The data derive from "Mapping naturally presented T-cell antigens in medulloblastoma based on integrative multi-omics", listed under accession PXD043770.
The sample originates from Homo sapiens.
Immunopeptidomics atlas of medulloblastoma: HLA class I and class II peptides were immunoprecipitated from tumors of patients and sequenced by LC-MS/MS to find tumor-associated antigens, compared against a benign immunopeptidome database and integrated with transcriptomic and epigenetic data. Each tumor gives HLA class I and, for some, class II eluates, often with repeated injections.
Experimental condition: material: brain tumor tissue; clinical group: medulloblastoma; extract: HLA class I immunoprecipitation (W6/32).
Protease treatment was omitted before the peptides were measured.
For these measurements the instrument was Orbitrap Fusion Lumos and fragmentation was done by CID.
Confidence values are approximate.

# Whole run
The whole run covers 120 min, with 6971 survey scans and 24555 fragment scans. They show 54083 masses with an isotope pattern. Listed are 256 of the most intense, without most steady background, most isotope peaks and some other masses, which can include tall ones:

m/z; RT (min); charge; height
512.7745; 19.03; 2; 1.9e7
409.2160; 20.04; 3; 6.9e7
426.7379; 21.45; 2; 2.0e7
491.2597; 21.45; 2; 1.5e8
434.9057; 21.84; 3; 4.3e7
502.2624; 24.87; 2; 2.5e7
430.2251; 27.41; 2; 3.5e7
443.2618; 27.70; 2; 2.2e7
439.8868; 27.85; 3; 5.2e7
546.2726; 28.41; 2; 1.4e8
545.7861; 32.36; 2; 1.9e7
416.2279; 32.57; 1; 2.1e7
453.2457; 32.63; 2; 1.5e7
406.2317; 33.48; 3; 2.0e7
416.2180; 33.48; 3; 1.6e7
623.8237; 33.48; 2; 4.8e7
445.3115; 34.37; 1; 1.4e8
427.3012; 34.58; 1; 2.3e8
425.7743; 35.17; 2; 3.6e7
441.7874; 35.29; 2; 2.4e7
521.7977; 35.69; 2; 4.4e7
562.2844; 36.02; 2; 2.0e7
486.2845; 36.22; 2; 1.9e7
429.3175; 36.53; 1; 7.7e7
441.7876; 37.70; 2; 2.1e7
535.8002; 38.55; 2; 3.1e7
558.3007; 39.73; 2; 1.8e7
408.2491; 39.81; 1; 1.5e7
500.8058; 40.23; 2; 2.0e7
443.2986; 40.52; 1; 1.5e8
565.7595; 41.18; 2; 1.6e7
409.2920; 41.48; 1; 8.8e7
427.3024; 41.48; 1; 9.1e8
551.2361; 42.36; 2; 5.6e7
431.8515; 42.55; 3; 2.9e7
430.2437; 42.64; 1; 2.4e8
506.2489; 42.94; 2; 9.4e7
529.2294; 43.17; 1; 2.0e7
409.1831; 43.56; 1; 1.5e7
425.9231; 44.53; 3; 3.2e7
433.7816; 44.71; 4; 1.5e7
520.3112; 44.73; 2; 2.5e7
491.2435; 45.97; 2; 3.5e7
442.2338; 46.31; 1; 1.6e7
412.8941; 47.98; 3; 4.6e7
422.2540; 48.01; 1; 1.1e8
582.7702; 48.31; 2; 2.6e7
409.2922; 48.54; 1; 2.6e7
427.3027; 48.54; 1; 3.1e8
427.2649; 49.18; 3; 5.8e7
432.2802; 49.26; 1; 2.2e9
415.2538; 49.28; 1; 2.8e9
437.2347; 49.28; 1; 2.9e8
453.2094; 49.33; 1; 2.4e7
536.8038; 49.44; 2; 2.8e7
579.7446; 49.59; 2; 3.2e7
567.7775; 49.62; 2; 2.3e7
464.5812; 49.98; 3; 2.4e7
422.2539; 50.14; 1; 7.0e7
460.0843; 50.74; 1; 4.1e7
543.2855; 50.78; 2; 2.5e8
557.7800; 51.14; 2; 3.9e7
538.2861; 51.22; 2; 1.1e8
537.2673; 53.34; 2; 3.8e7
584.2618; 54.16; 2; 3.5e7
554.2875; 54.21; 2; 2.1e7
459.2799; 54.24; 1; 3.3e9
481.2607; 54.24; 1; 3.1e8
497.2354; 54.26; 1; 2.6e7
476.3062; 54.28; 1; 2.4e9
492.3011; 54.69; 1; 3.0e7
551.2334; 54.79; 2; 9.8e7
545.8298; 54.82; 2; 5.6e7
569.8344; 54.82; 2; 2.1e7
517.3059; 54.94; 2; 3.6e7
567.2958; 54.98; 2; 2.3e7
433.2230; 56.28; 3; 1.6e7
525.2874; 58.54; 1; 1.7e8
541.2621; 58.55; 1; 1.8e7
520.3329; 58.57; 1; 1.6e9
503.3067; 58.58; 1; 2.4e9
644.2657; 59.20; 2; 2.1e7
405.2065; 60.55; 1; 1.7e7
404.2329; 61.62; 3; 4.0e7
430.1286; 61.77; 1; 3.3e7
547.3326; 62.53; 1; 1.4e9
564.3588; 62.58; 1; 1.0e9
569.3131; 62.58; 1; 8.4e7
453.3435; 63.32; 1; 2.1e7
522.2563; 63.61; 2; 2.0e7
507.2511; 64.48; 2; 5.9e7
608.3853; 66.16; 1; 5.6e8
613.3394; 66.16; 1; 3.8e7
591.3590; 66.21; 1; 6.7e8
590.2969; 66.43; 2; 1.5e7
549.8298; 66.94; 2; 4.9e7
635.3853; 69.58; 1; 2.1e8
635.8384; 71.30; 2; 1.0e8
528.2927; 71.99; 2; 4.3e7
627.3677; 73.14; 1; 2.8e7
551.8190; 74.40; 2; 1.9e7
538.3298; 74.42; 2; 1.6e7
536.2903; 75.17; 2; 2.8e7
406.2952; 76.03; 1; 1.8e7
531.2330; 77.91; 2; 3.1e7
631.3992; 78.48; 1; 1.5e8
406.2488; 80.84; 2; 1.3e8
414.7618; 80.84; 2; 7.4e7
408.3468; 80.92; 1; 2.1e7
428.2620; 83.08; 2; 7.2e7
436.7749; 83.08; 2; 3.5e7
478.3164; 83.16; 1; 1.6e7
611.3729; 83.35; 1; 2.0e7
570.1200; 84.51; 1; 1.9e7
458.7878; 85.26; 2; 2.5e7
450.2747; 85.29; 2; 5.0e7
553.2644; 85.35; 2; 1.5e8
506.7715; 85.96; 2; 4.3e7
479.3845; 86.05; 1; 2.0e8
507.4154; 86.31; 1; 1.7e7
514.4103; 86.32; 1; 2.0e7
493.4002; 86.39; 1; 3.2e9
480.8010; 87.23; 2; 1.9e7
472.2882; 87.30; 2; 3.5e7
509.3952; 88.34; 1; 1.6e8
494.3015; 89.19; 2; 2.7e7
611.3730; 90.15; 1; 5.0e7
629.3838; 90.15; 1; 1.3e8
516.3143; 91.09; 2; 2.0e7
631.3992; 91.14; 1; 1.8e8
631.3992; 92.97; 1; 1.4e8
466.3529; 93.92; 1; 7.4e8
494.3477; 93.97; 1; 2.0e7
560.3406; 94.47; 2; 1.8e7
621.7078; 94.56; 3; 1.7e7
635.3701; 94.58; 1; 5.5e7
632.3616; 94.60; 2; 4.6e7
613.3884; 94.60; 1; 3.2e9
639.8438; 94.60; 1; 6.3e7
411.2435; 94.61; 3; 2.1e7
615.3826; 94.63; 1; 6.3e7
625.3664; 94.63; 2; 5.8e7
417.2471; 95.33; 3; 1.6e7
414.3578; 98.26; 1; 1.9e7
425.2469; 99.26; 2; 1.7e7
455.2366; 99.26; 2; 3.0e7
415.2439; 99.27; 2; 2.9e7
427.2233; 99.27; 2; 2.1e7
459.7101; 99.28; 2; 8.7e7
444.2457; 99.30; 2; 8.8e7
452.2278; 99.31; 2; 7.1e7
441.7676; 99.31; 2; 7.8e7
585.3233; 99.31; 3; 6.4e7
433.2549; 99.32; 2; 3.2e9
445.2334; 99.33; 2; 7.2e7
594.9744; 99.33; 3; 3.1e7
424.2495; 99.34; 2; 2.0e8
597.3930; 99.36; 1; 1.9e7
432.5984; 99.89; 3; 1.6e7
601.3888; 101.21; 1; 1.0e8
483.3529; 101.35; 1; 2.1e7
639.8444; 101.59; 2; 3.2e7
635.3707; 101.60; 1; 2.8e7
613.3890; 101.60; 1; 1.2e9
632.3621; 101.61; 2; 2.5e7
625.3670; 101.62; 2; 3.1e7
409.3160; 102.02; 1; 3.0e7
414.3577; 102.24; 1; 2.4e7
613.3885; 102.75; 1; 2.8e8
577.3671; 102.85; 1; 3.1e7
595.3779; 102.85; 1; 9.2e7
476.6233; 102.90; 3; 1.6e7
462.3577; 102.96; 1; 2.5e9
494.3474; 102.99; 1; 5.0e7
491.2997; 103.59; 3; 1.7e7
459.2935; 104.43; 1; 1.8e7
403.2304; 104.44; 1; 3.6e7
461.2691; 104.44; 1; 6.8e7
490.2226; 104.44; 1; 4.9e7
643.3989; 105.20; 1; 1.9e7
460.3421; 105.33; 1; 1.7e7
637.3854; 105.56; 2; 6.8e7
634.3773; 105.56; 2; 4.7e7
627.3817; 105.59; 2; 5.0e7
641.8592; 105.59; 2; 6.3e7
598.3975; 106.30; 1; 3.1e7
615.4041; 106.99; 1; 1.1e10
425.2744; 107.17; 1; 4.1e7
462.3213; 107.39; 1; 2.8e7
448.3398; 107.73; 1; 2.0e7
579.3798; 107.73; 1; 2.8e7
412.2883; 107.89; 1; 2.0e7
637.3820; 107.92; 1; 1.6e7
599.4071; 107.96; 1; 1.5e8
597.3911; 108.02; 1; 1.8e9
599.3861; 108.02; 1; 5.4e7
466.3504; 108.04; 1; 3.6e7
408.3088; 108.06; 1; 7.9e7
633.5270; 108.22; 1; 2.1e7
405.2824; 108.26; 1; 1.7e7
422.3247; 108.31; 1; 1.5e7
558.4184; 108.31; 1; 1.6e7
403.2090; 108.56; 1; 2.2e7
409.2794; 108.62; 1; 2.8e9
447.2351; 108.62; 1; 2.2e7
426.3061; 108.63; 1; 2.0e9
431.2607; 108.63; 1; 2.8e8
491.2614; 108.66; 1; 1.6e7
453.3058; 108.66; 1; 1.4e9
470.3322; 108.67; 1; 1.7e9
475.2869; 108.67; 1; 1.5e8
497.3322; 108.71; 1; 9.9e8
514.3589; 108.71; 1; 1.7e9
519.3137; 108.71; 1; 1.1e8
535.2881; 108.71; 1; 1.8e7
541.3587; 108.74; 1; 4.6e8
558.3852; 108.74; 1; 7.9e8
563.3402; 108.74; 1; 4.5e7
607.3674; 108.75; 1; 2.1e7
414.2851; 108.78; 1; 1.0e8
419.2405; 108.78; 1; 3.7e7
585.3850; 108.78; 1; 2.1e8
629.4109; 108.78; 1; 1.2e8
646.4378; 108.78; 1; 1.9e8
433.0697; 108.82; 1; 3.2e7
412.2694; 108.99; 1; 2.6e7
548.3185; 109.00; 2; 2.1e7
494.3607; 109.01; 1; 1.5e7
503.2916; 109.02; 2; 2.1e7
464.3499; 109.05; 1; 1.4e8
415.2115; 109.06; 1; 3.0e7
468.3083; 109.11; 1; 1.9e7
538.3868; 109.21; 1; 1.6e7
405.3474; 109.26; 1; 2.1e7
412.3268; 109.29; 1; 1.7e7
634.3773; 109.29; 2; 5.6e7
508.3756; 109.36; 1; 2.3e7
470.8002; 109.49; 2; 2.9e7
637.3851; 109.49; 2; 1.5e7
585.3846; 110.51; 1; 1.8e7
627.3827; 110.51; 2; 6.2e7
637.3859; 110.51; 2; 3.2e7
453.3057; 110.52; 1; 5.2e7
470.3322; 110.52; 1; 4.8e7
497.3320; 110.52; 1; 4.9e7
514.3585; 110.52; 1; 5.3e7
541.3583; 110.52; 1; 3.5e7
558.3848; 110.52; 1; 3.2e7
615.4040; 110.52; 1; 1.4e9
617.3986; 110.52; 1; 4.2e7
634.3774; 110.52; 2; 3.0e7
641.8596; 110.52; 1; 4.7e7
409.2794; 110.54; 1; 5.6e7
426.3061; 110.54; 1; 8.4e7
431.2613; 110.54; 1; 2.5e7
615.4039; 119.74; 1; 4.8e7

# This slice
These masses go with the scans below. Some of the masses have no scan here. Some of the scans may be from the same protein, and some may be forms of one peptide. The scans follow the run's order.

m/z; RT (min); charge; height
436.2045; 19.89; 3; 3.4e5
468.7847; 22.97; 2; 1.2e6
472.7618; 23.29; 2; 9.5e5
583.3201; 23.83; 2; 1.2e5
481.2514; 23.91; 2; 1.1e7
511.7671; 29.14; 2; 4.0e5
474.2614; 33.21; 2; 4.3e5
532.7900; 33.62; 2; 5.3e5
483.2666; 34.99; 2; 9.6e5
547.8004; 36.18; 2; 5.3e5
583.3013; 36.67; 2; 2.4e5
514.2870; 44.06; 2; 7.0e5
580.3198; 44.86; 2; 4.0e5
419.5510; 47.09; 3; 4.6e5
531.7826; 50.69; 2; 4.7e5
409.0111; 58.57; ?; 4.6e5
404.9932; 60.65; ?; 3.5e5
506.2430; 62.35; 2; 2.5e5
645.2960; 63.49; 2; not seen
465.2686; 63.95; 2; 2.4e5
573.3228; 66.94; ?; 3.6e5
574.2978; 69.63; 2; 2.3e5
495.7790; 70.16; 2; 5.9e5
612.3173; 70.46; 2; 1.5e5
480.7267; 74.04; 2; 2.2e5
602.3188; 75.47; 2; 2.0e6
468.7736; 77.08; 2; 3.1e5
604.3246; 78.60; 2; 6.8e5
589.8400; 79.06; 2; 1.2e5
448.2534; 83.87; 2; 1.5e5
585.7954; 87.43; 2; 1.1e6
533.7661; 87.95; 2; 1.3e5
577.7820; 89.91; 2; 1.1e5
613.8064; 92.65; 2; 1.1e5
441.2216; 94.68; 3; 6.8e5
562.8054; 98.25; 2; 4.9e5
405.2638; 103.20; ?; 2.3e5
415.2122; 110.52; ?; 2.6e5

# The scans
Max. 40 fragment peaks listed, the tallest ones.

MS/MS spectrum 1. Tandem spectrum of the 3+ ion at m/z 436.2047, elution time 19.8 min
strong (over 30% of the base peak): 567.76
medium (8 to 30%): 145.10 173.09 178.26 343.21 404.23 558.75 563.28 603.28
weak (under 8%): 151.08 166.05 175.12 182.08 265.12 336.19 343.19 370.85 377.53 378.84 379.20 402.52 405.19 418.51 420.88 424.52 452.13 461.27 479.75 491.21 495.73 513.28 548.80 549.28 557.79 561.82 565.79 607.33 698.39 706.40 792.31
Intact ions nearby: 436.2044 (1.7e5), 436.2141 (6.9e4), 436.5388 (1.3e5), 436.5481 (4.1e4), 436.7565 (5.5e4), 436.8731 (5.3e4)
Best candidate: no peptide assigned

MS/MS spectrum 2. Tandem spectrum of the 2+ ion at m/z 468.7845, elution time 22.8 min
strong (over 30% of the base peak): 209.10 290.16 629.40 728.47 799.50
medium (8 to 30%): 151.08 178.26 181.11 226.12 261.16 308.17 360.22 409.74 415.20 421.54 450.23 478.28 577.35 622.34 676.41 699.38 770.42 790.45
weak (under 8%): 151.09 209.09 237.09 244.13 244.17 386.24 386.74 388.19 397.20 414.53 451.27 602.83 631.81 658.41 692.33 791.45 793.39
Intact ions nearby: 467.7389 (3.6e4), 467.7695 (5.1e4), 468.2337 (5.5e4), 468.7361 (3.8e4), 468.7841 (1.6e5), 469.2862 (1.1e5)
Best candidate: HAVGIVVNK
Reliability: 0.99
Next best: none
Annotated peaks: 181.11 is a2, 209.10 is b2, 244.13 is y2-NH3, 261.16 is y2, 290.16 is b3-H2O, 308.17 is b3, 360.22 is y3, 478.28 is b5, 577.35 is b6, 629.40 is y6, 658.41 is b7-H2O, 676.41 is b7, 728.47 is y7, 790.45 is b8, 799.50 is y8

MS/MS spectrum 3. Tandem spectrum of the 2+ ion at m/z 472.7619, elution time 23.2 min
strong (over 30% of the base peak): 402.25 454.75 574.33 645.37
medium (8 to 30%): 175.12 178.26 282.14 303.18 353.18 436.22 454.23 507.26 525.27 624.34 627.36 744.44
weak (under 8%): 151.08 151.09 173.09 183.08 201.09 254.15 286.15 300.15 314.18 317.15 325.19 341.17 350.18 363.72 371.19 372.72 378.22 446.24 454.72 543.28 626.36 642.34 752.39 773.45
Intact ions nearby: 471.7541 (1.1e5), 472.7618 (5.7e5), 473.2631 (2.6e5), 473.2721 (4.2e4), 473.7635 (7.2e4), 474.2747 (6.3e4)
Best candidate: EAVATAVQR
Reliability: 0.99
Next best: none
Annotated peaks: 173.09 is a2, 175.12 is y1, 183.08 is b2-H2O, 201.09 is b2, 282.14 is b3-H2O, 286.15 is y2-NH3, 300.15 is b3, 303.18 is y2, 314.18 is y6-H2O^2+, 353.18 is b4-H2O, 363.72 is y7-H2O^2+, 371.19 is b4, 372.72 is y7^2+, 402.25 is y3, 454.23 is b5-H2O, 525.27 is b6-H2O, 543.28 is b6, 574.33 is y5, 624.34 is b7-H2O, 627.36 is y6-H2O, 642.34 is b7, 645.37 is y6, 744.44 is y7, 752.39 is b8-H2O

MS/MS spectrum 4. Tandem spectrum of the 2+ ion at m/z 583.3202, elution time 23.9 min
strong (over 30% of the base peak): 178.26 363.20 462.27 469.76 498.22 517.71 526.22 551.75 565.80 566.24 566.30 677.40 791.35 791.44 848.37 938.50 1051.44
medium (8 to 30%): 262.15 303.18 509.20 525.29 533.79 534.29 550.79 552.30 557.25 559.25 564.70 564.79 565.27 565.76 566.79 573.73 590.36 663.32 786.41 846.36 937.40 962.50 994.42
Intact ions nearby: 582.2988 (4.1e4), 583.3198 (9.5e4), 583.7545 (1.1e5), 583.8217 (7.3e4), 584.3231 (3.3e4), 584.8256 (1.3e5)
Best candidate: QVFNSKVTSR
Reliability: 0.99
Next best: none
Annotated peaks: 262.15 is y2, 363.20 is y3, 462.27 is y4, 469.76 is y8^2+, 559.25 is b5-NH3, 590.36 is y5, 677.40 is y6, 786.41 is b7-NH3, 791.44 is y7, 938.50 is y8
Likely co-fragmented peptide: GNFGGSRNM(ox)GGP (2+, m/z 583.75): 791.35 is y8, 848.37 is y9, 937.40 is b9, 994.42 is b10, 1051.44 is b11

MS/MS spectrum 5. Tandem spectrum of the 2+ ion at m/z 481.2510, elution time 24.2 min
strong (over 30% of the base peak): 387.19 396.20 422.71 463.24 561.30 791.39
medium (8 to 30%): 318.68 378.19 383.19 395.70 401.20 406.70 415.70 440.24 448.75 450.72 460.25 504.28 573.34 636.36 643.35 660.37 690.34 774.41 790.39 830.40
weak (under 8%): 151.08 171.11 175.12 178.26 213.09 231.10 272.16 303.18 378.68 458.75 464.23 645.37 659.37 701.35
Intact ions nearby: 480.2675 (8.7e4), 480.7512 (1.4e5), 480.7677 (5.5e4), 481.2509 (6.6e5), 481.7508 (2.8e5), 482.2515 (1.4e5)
Best candidate: VATEGSREL
Reliability: 0.99
Next best: none
Annotated peaks: 171.11 is b2, 213.09 is internal-TE-H2O, 231.10 is internal-TE, 272.16 is b3, 383.19 is b4-H2O, 387.19 is y7-H2O^2+, 396.20 is y7^2+, 401.20 is b4, 406.70 is b8-H2O^2+, 415.70 is b8^2+, 422.71 is y8-H2O^2+, 504.28 is y4, 561.30 is y5, 690.34 is y6, 701.35 is b7, 791.39 is y7, 830.40 is b8

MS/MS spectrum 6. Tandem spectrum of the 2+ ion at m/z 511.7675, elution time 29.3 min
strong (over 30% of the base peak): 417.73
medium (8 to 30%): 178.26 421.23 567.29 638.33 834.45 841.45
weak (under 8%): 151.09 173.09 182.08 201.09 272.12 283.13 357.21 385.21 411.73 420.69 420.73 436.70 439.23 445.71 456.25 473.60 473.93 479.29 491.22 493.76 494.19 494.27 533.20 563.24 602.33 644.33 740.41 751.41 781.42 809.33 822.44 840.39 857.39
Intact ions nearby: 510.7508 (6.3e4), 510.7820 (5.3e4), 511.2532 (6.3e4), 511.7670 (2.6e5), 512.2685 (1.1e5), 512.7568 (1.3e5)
Best candidate: AEALAQRTY
Reliability: 0.99
Next best: none
Annotated peaks: 173.09 is a2, 182.08 is y1, 201.09 is b2, 272.12 is b3, 283.13 is y2, 357.21 is a4, 385.21 is b4, 411.73 is y7^2+, 421.23 is b8^2+, 439.23 is y3, 456.25 is b5, 567.29 is y4, 638.33 is y5, 740.41 is b7, 751.41 is y6, 822.44 is y7, 841.45 is b8

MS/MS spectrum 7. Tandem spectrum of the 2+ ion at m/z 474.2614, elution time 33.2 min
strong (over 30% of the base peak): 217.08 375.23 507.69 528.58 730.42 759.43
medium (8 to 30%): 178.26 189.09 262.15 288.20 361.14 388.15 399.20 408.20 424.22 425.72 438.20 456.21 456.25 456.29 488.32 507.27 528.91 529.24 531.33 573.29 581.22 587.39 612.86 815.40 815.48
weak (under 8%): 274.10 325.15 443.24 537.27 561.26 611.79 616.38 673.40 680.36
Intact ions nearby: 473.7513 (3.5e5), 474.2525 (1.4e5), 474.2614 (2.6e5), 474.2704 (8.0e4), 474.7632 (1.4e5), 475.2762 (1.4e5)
Best candidate: STGDIVISR
Reliability: 0.99
Next best: none
Annotated peaks: 189.09 is b2, 262.15 is y2, 274.10 is internal-TGD, 361.14 is b4, 375.23 is y3, 456.21 is b5-H2O, 456.29 is y4-H2O, 573.29 is b6, 587.39 is y5, 759.43 is y7

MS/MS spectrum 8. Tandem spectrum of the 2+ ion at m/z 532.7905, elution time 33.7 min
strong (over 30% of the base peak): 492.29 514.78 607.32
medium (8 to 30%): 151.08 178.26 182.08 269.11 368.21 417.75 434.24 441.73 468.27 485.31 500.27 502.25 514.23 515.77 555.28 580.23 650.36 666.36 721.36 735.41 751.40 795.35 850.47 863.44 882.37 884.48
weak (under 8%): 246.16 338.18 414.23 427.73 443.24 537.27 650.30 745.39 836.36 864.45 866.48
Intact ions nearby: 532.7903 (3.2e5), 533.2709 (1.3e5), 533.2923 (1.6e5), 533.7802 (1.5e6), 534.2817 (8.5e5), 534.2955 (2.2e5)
Best candidate: ETVKDFVAR
Reliability: 0.99
Next best: none
Annotated peaks: 246.16 is y2, 368.21 is y6^2+, 417.75 is y7^2+, 468.27 is y8^2+, 492.29 is y4, 555.28 is b5-H2O, 607.32 is y5, 735.41 is y6

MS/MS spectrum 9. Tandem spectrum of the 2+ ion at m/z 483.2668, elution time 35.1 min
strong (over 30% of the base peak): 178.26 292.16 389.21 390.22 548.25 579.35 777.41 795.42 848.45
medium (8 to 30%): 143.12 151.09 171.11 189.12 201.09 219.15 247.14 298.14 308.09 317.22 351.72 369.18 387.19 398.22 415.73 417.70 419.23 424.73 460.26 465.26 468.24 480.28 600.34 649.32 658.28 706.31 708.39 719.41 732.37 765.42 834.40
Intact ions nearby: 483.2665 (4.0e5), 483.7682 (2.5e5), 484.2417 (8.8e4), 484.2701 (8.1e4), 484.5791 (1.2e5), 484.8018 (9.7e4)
Best candidate: VASEVYKAV
Reliability: 0.99
Next best: none
Annotated peaks: 143.12 is a2, 171.11 is b2, 189.12 is y2, 292.16 is internal-YK, 317.22 is y3, 369.18 is b4-H2O, 387.19 is b4, 389.21 is b7^2+, 398.22 is y7^2+, 415.73 is b8-H2O^2+, 424.73 is b8^2+, 468.24 is b5-H2O, 480.28 is y4, 579.35 is y5, 649.32 is b6, 708.39 is y6, 777.41 is b7, 795.42 is y7, 848.45 is b8

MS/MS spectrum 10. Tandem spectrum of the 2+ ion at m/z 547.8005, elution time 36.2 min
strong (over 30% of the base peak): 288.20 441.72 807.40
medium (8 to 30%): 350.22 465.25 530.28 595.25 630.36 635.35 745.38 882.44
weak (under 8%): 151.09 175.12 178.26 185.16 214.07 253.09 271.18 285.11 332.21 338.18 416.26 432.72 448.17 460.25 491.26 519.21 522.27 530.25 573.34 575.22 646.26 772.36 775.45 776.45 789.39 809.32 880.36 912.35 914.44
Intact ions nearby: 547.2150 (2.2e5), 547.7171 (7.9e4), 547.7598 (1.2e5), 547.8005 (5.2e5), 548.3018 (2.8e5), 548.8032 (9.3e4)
Best candidate: LVHDGLGDLR
Reliability: 0.99
Next best: none
Annotated peaks: 175.12 is y1, 185.16 is a2, 253.09 is internal-HD, 271.18 is y2-NH3, 288.20 is y2, 332.21 is b3-H2O, 350.22 is b3, 432.72 is y8-H2O^2+, 441.72 is y8^2+, 460.25 is y4, 465.25 is b4, 491.26 is y9^2+, 522.27 is b5, 573.34 is y5, 630.36 is y6, 635.35 is b6, 745.38 is y7, 789.39 is b8-H2O, 807.40 is b8, 882.44 is y8

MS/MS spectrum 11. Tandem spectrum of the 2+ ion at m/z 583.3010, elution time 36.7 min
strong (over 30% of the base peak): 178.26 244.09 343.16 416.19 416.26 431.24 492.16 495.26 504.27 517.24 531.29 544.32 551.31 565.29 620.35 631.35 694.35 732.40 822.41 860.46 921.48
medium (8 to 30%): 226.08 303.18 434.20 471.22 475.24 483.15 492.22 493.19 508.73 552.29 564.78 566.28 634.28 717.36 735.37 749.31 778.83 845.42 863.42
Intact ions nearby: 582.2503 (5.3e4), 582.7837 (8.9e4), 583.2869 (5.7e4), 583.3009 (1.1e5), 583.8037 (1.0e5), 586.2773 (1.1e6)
Best candidate: GTFGATSLQQR
Reliability: 0.99
Next best: none
Annotated peaks: 303.18 is y2, 416.19 is b5-H2O, 431.24 is y3, 434.20 is b5, 495.26 is y9-H2O^2+, 504.27 is y9^2+, 517.24 is b6-H2O, 544.32 is y4, 631.35 is y5, 717.36 is b8-H2O, 732.40 is y6, 735.37 is b8, 845.42 is b9-H2O, 860.46 is y8, 863.42 is b9

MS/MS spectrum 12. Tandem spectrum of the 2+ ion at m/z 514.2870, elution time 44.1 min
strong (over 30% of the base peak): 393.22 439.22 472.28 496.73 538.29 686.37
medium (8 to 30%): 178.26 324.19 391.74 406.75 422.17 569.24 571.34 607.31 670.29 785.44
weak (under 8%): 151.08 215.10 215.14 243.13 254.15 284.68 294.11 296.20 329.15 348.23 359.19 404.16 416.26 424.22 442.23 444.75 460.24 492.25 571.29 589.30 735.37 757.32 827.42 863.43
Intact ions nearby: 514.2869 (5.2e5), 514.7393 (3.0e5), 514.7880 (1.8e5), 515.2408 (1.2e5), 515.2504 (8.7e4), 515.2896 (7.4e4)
Best candidate: EIVDVPVEK
Reliability: 0.99
Next best: none
Annotated peaks: 215.10 is internal-VD, 215.14 is a2, 243.13 is b2, 296.20 is internal-VPV, 324.19 is b3-H2O, 393.22 is y7^2+, 439.22 is b4-H2O, 472.28 is y4, 538.29 is b5-H2O, 571.34 is y5, 686.37 is y6, 785.44 is y7
Likely co-fragmented peptide: ASLSTFQQM(ox) (2+, m/z 514.74): 294.11 is y2, 359.19 is b4, 422.17 is y3, 460.24 is b5, 569.24 is y4, 607.31 is b6, 670.29 is y5, 735.37 is b7, 757.32 is y6

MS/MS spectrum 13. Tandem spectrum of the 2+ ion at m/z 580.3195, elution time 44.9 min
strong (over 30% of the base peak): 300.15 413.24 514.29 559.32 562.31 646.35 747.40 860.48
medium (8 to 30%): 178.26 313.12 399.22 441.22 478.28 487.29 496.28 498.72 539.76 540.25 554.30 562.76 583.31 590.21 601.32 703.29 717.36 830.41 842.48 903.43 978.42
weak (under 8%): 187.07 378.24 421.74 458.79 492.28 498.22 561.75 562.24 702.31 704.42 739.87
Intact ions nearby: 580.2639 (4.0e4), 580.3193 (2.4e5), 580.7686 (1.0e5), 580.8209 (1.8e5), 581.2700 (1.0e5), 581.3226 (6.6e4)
Best candidate: DAILTSPSVTR
Reliability: 0.99
Next best: none
Annotated peaks: 187.07 is b2, 300.15 is b3, 399.22 is internal-LTSP, 413.24 is b4, 421.74 is y8-H2O^2+, 478.28 is y9-H2O^2+, 487.29 is y9^2+, 496.28 is b5-H2O, 514.29 is b5, 559.32 is y5, 583.31 is b6-H2O, 601.32 is b6, 646.35 is y6, 747.40 is y7, 842.48 is y8-H2O, 860.48 is y8

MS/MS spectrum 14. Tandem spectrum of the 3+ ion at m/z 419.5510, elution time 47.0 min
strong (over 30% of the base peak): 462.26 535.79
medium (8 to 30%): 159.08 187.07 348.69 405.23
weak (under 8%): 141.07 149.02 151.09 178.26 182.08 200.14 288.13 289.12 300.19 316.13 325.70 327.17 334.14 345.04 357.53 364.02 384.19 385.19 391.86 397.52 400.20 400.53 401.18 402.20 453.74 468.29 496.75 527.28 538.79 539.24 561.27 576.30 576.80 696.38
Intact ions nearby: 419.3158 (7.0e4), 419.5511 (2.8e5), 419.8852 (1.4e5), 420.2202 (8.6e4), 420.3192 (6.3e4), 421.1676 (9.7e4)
Best candidate: DAFNLPSSHLR
Reliability: 0.90
Next best: none
Annotated peaks: 159.08 is a2, 187.07 is b2, 316.13 is b3-H2O, 334.14 is b3, 348.69 is y6^2+, 357.53 is y9^3+, 405.23 is y7^2+, 453.74 is y8-NH3^2+, 462.26 is y8^2+, 527.28 is y9-NH3^2+, 535.79 is y9^2+, 561.27 is b5, 696.38 is y6

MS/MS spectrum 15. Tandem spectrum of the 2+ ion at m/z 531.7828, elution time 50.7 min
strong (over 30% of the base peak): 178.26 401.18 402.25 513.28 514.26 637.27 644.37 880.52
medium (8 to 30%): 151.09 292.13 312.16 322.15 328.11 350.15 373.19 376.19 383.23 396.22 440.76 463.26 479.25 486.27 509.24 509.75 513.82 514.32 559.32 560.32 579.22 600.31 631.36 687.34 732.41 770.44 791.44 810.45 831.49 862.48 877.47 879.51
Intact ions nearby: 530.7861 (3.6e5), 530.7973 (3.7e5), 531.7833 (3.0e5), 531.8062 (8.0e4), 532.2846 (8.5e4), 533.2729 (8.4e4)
Best candidate: EAAFIENLR
Reliability: 0.99
Next best: none
Annotated peaks: 396.22 is y6^2+, 401.18 is b4-H2O, 402.25 is y3, 513.28 is y4-H2O, 514.26 is b5-H2O, 644.37 is y5, 791.44 is y6, 862.48 is y7

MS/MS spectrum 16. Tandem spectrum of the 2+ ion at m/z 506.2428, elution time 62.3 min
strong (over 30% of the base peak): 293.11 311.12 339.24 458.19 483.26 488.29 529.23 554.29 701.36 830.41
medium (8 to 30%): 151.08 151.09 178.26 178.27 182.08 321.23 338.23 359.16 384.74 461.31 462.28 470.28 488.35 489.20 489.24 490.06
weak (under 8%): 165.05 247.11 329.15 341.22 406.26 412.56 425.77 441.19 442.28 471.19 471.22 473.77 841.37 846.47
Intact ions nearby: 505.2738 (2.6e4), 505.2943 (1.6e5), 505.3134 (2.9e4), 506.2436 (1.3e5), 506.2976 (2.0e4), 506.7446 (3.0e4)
Best candidate: GLPSQAFEY
Reliability: 0.99
Next best: none
Annotated peaks: 182.08 is y1, 293.11 is y2-H2O, 311.12 is y2, 458.19 is y3, 483.26 is b5, 529.23 is y4, 554.29 is b6, 701.36 is b7, 830.41 is b8, 841.37 is y7

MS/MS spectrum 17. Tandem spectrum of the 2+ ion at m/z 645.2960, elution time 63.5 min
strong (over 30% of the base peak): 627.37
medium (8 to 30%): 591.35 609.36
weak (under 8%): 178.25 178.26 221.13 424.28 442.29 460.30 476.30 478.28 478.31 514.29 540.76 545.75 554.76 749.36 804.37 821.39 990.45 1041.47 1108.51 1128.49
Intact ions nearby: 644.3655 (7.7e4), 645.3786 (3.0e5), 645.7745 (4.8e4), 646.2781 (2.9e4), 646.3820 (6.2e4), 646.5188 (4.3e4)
Best candidate: TFYEFRTYY
Reliability: 0.90
Next best: none
Annotated peaks: 221.13 is a2, 545.75 is b8-H2O^2+, 554.76 is b8^2+, 749.36 is y5, 1041.47 is y7, 1108.51 is b8

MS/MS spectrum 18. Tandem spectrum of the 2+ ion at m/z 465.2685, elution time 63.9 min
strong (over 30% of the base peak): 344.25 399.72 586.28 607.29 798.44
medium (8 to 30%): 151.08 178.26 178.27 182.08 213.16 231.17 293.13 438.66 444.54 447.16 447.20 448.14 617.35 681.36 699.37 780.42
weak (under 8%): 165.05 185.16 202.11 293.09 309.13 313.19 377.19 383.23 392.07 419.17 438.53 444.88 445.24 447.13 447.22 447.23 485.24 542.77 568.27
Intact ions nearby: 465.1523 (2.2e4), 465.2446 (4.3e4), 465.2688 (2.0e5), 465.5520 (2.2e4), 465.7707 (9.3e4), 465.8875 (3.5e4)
Best candidate: AIQDGTIVL
Reliability: 0.99
Next best: none
Annotated peaks: 213.16 is y2-H2O, 231.17 is y2, 313.19 is b3, 344.25 is y3, 485.24 is b5, 568.27 is b6-H2O, 586.28 is b6, 617.35 is y6, 681.36 is b7-H2O, 699.37 is b7, 780.42 is b8-H2O, 798.44 is b8

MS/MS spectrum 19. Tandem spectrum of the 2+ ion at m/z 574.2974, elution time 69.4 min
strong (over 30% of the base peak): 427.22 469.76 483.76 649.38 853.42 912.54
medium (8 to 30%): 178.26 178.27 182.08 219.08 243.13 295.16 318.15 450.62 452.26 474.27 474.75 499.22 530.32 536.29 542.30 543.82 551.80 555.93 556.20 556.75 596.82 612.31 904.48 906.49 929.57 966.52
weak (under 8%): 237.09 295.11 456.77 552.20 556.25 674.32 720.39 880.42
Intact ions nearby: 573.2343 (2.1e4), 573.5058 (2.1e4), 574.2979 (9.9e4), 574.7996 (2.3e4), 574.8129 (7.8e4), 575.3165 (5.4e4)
Best candidate: unknown

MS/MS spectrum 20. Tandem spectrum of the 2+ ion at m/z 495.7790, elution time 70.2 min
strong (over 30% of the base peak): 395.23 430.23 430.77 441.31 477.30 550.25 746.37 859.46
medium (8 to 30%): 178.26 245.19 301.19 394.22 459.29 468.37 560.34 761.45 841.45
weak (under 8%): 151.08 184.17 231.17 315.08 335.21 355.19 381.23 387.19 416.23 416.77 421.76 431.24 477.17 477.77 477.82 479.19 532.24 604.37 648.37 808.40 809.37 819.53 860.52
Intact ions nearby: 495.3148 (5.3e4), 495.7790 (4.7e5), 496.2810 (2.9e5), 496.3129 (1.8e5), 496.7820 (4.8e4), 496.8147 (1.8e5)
Best candidate: VASEYPVIL
Reliability: 0.75
Next best: EKYEPVLL (prob. 0.25)
Another sequence also explains some of the peaks.
Annotated peaks for the leading candidate: 245.19 is y2, 387.19 is b4, 441.31 is y4, 532.24 is b5-H2O, 550.25 is b5, 604.37 is y5, 746.37 is b7, 841.45 is b8-H2O, 859.46 is b8
Likely co-fragmented peptide: TAKSLFLVL (2+, m/z 496.31): 231.17 is y2, 301.19 is b3, 648.37 is b6, 761.45 is b7, 819.53 is y7, 860.52 is b8

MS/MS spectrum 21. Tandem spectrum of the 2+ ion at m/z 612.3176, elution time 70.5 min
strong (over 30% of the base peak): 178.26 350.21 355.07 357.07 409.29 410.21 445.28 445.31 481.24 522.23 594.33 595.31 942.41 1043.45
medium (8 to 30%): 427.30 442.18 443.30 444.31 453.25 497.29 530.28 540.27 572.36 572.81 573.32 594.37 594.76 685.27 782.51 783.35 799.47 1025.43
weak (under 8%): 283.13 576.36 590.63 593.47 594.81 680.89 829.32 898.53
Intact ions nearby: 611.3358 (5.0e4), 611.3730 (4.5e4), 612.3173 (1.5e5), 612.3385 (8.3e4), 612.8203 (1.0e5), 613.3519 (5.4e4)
Best candidate: unassigned
Part of the spectrum fits: M(ox)FFGGEGSLTY (2+, m/z 612.77): 283.13 is y2, 442.18 is b3, 540.27 is y5, 685.27 is b6, 783.35 is y8, 829.32 is b8, 1043.45 is b10

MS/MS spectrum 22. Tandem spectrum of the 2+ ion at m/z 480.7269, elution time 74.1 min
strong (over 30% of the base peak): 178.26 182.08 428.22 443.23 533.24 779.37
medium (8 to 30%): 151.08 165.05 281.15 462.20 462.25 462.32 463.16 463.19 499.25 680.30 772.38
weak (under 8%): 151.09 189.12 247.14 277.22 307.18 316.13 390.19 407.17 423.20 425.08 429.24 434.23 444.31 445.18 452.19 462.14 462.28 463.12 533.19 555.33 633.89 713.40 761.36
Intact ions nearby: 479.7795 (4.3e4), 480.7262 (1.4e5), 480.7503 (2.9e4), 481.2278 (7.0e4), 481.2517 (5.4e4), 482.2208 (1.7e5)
Best candidate: AEGGFAFVY
Reliability: 0.99
Next best: none
Annotated peaks: 182.08 is y1, 247.14 is internal-FV, 281.15 is y2, 428.22 is y3, 462.20 is b5, 499.25 is y4, 533.24 is b6, 680.30 is b7, 761.36 is b8-H2O, 779.37 is b8

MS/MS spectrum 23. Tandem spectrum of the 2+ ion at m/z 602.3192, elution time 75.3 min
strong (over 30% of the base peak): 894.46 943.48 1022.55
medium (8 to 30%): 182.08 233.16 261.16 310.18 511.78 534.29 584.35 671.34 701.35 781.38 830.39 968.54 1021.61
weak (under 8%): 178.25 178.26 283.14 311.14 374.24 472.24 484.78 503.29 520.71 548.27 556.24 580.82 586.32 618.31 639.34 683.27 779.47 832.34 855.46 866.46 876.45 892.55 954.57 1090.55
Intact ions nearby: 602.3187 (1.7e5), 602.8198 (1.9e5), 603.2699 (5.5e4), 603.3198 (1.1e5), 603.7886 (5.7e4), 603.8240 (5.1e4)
Best candidate: IFIEDYLKY
Reliability: 0.99
Next best: none
Annotated peaks: 182.08 is y1, 233.16 is a2, 261.16 is b2, 310.18 is y2, 374.24 is b3, 472.24 is y7^2+, 503.29 is b4, 511.78 is b8^2+, 586.32 is y4, 618.31 is b5, 701.35 is y5, 781.38 is b6, 830.39 is y6, 866.46 is a7, 876.45 is b7-H2O, 894.46 is b7, 943.48 is y7, 1022.55 is b8, 1090.55 is y8

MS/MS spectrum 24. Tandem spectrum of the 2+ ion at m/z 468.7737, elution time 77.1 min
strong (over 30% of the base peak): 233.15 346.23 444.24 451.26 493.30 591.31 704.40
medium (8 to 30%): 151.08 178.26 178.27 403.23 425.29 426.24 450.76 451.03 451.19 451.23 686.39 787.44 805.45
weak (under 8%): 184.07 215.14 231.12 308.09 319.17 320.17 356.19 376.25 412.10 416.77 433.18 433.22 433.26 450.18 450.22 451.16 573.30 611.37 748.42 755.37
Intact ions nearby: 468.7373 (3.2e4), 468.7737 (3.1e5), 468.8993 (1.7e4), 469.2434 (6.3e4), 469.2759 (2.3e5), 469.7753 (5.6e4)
Best candidate: KLSDFLTL
Reliability: 0.75
Next best: VASSVFITL (prob. 0.10)
Another sequence also explains some of the peaks.
Annotated peaks for the leading candidate: 215.14 is y2-H2O, 233.15 is y2, 346.23 is y3, 403.23 is b7^2+, 426.24 is b4-H2O, 444.24 is b4, 493.30 is y4, 573.30 is b5-H2O, 591.31 is b5, 686.39 is b6-H2O, 704.40 is b6, 787.44 is b7-H2O, 805.45 is b7

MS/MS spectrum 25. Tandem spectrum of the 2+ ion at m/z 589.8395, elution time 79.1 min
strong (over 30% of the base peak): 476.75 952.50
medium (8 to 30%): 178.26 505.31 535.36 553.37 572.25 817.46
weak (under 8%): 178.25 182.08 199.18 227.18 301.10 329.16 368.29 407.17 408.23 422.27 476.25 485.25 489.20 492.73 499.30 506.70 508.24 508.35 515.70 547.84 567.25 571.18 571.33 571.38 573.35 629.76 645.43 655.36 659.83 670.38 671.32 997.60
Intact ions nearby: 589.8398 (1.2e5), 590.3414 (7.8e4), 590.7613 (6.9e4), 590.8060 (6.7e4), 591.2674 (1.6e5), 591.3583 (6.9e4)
Best candidate: IIPAIWFRY
Reliability: 0.99
Next best: none
Annotated peaks: 182.08 is y1, 199.18 is a2, 227.18 is b2, 476.75 is y7^2+, 485.25 is y3, 499.30 is b8^2+, 508.35 is b5, 671.32 is y4, 952.50 is y7, 997.60 is b8

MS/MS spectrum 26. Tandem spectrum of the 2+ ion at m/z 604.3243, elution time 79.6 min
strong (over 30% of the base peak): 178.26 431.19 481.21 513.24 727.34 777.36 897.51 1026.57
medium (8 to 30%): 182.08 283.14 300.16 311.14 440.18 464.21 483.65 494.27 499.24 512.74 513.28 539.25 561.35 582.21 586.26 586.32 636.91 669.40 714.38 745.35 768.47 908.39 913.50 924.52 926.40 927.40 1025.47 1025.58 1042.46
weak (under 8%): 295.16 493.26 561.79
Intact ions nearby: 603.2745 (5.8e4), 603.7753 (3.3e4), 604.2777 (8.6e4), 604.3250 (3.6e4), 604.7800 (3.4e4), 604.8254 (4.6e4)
Best candidate: FYEVFKVLY
Reliability: 0.99
Next best: none
Annotated peaks: 182.08 is y1, 283.14 is a2, 295.16 is y2, 311.14 is b2, 440.18 is b3, 539.25 is b4, 669.40 is y5, 768.47 is y6, 897.51 is y7, 1026.57 is b8

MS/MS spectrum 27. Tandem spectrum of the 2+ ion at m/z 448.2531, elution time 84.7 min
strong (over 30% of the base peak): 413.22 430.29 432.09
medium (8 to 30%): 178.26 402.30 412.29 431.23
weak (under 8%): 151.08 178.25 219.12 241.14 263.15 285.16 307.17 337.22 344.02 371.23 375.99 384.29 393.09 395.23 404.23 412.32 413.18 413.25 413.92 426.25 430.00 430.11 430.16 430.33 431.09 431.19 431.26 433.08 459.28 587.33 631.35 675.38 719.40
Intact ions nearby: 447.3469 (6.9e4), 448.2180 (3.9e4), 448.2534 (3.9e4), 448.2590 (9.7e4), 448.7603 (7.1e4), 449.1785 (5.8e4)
Best candidate: unassigned

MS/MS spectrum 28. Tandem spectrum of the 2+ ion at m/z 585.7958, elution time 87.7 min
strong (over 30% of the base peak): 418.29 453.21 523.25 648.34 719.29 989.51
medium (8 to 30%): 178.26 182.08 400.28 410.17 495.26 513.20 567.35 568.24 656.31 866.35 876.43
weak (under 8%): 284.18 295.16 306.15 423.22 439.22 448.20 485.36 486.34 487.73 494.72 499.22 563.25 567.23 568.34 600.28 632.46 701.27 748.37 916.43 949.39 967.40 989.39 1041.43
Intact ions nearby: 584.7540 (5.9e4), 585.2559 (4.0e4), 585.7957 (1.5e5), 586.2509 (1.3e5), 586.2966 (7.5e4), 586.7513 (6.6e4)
Best candidate: FFDLPQQLY
Reliability: 0.99
Next best: none
Annotated peaks: 182.08 is y1, 295.16 is y2, 410.17 is b3, 423.22 is y3, 495.26 is a4, 523.25 is b4, 648.34 is y5, 748.37 is b6, 876.43 is b7, 989.51 is b8
Likely co-fragmented peptide: EEPESFFTW (2+, m/z 586.25): 306.15 is y2, 453.21 is y3, 600.28 is y4, 719.29 is b6, 866.35 is b7, 967.40 is b8

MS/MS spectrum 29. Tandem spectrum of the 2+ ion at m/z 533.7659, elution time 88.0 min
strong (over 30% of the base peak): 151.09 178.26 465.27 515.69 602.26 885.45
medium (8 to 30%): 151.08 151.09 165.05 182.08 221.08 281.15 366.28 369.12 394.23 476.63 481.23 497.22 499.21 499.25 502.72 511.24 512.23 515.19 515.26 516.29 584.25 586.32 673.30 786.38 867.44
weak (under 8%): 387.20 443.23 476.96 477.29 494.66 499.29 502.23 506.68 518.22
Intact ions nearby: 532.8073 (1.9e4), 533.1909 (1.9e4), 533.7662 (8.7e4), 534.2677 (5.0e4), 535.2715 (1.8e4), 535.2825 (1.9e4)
Best candidate: FSFGYALVY
Reliability: 0.99
Next best: none
Annotated peaks: 182.08 is y1, 281.15 is y2, 394.23 is y3, 465.27 is y4, 584.25 is b5-H2O, 602.26 is b5, 673.30 is b6, 786.38 is b7, 867.44 is b8-H2O, 885.45 is b8

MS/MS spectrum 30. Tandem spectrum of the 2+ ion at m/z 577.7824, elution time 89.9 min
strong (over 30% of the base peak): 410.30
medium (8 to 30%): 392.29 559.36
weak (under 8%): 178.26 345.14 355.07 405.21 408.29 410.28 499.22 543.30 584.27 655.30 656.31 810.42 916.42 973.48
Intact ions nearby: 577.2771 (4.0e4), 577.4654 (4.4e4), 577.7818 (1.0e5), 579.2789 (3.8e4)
Best candidate: LFYFPAAYY
Reliability: 0.90
Next best: none
Annotated peaks: 345.14 is y2, 584.27 is y5, 810.42 is b7, 973.48 is b8

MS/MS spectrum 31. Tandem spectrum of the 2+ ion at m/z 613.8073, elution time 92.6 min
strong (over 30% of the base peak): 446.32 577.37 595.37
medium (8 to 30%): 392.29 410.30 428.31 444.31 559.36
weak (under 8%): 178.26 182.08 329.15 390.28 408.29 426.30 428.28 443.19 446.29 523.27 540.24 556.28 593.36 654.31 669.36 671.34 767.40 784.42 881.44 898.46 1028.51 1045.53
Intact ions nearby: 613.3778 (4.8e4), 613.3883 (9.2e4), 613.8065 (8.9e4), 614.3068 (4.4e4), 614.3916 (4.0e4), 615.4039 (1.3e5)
Best candidate: NELSNLLNFY
Reliability: 0.90
Next best: none
Annotated peaks: 182.08 is y1, 329.15 is y2, 443.19 is y3, 540.24 is b5-H2O, 556.28 is y4, 654.31 is b6-NH3, 669.36 is y5, 671.34 is b6, 767.40 is b7-NH3, 784.42 is b7, 881.44 is b8-NH3, 898.46 is b8, 1028.51 is b9-NH3, 1045.53 is b9

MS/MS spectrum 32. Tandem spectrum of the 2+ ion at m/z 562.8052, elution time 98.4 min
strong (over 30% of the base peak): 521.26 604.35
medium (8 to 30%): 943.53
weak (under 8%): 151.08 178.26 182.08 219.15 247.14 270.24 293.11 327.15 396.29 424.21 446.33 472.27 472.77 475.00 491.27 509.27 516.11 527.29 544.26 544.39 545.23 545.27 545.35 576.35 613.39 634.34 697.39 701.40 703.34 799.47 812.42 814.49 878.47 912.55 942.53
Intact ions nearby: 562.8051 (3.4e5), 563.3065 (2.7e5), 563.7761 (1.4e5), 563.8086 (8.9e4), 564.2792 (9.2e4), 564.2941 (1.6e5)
Best candidate: FVPFLPLEY
Reliability: 0.99
Next best: none
Annotated peaks: 182.08 is y1, 219.15 is a2, 247.14 is b2, 293.11 is y2-H2O, 424.21 is y3, 491.27 is b4, 521.26 is y4, 576.35 is a5, 604.35 is b5, 634.34 is y5, 697.39 is internal-PFLPLE, 701.40 is b6, 814.49 is b7, 878.47 is y7, 943.53 is b8

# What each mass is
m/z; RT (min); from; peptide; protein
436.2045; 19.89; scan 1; not assigned; -
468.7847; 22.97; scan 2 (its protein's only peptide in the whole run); HAVGIVVNK; RPL21 (rests on one peptide)
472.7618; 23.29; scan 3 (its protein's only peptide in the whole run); EAVATAVQR; EXOC3 (rests on one peptide)
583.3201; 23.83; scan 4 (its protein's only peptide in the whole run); QVFNSKVTSR; DOP1A (rests on one peptide)
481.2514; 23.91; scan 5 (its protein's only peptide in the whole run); VATEGSREL; DHX58 (rests on one peptide)
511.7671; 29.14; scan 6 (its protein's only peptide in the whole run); AEALAQRTY; XPOT (rests on one peptide)
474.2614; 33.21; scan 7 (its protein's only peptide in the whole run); STGDIVISR; FAT4 (rests on one peptide)
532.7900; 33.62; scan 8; ETVKDFVAR; DGKD
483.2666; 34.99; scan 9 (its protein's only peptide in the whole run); VASEVYKAV; PIGS (rests on one peptide)
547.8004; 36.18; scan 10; LVHDGLGDLR; SLC25A3
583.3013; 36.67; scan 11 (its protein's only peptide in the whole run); GTFGATSLQQR; DNAAF10 (rests on one peptide)
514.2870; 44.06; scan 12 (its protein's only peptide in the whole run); EIVDVPVEK; LRRC20 (rests on one peptide)
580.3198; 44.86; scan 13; DAILTSPSVTR; NOP9
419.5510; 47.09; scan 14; DAFNLPSSHLR; MAT2B
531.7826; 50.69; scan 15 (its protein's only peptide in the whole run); EAAFIENLR; MYO1C (rests on one peptide)
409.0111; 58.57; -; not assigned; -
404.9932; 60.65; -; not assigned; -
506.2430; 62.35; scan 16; GLPSQAFEY; CTSH
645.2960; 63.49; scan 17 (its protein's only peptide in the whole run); TFYEFRTYY; NIPSNAP3B (rests on one peptide)
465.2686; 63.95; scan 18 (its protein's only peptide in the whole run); AIQDGTIVL; FAM3C (rests on one peptide)
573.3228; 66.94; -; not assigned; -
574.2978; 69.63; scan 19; not assigned; -
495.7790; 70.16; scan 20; VASEYPVIL (uncertain); PLCG1, if the peptide is right
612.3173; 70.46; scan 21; not assigned; -
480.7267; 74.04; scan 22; AEGGFAFVY; GAK
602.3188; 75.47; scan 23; IFIEDYLKY; APOL2
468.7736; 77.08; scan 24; KLSDFLTL (uncertain); -
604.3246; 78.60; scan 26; FYEVFKVLY; SLC25A3
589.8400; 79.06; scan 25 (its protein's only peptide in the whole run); IIPAIWFRY; ERGIC1 (rests on one peptide)
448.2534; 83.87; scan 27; not assigned; -
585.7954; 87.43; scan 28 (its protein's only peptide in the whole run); FFDLPQQLY; ZNF222 (rests on one peptide)
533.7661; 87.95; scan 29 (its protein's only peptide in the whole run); FSFGYALVY; SLC2A6 (rests on one peptide)
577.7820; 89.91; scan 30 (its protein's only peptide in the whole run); LFYFPAAYY; G6PC3 (rests on one peptide)
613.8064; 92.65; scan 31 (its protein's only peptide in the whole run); NELSNLLNFY; HERC6 (rests on one peptide)
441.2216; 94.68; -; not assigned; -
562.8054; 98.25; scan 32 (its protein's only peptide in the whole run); FVPFLPLEY; TOR1A (rests on one peptide)
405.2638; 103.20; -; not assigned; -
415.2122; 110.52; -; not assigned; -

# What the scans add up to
- Scans 10 and 26: 2 peptides of Solute carrier family 25 member 3 (SLC25A3, Q00325). These scans cover residues 21-30 and 140-148 of its 362 residues.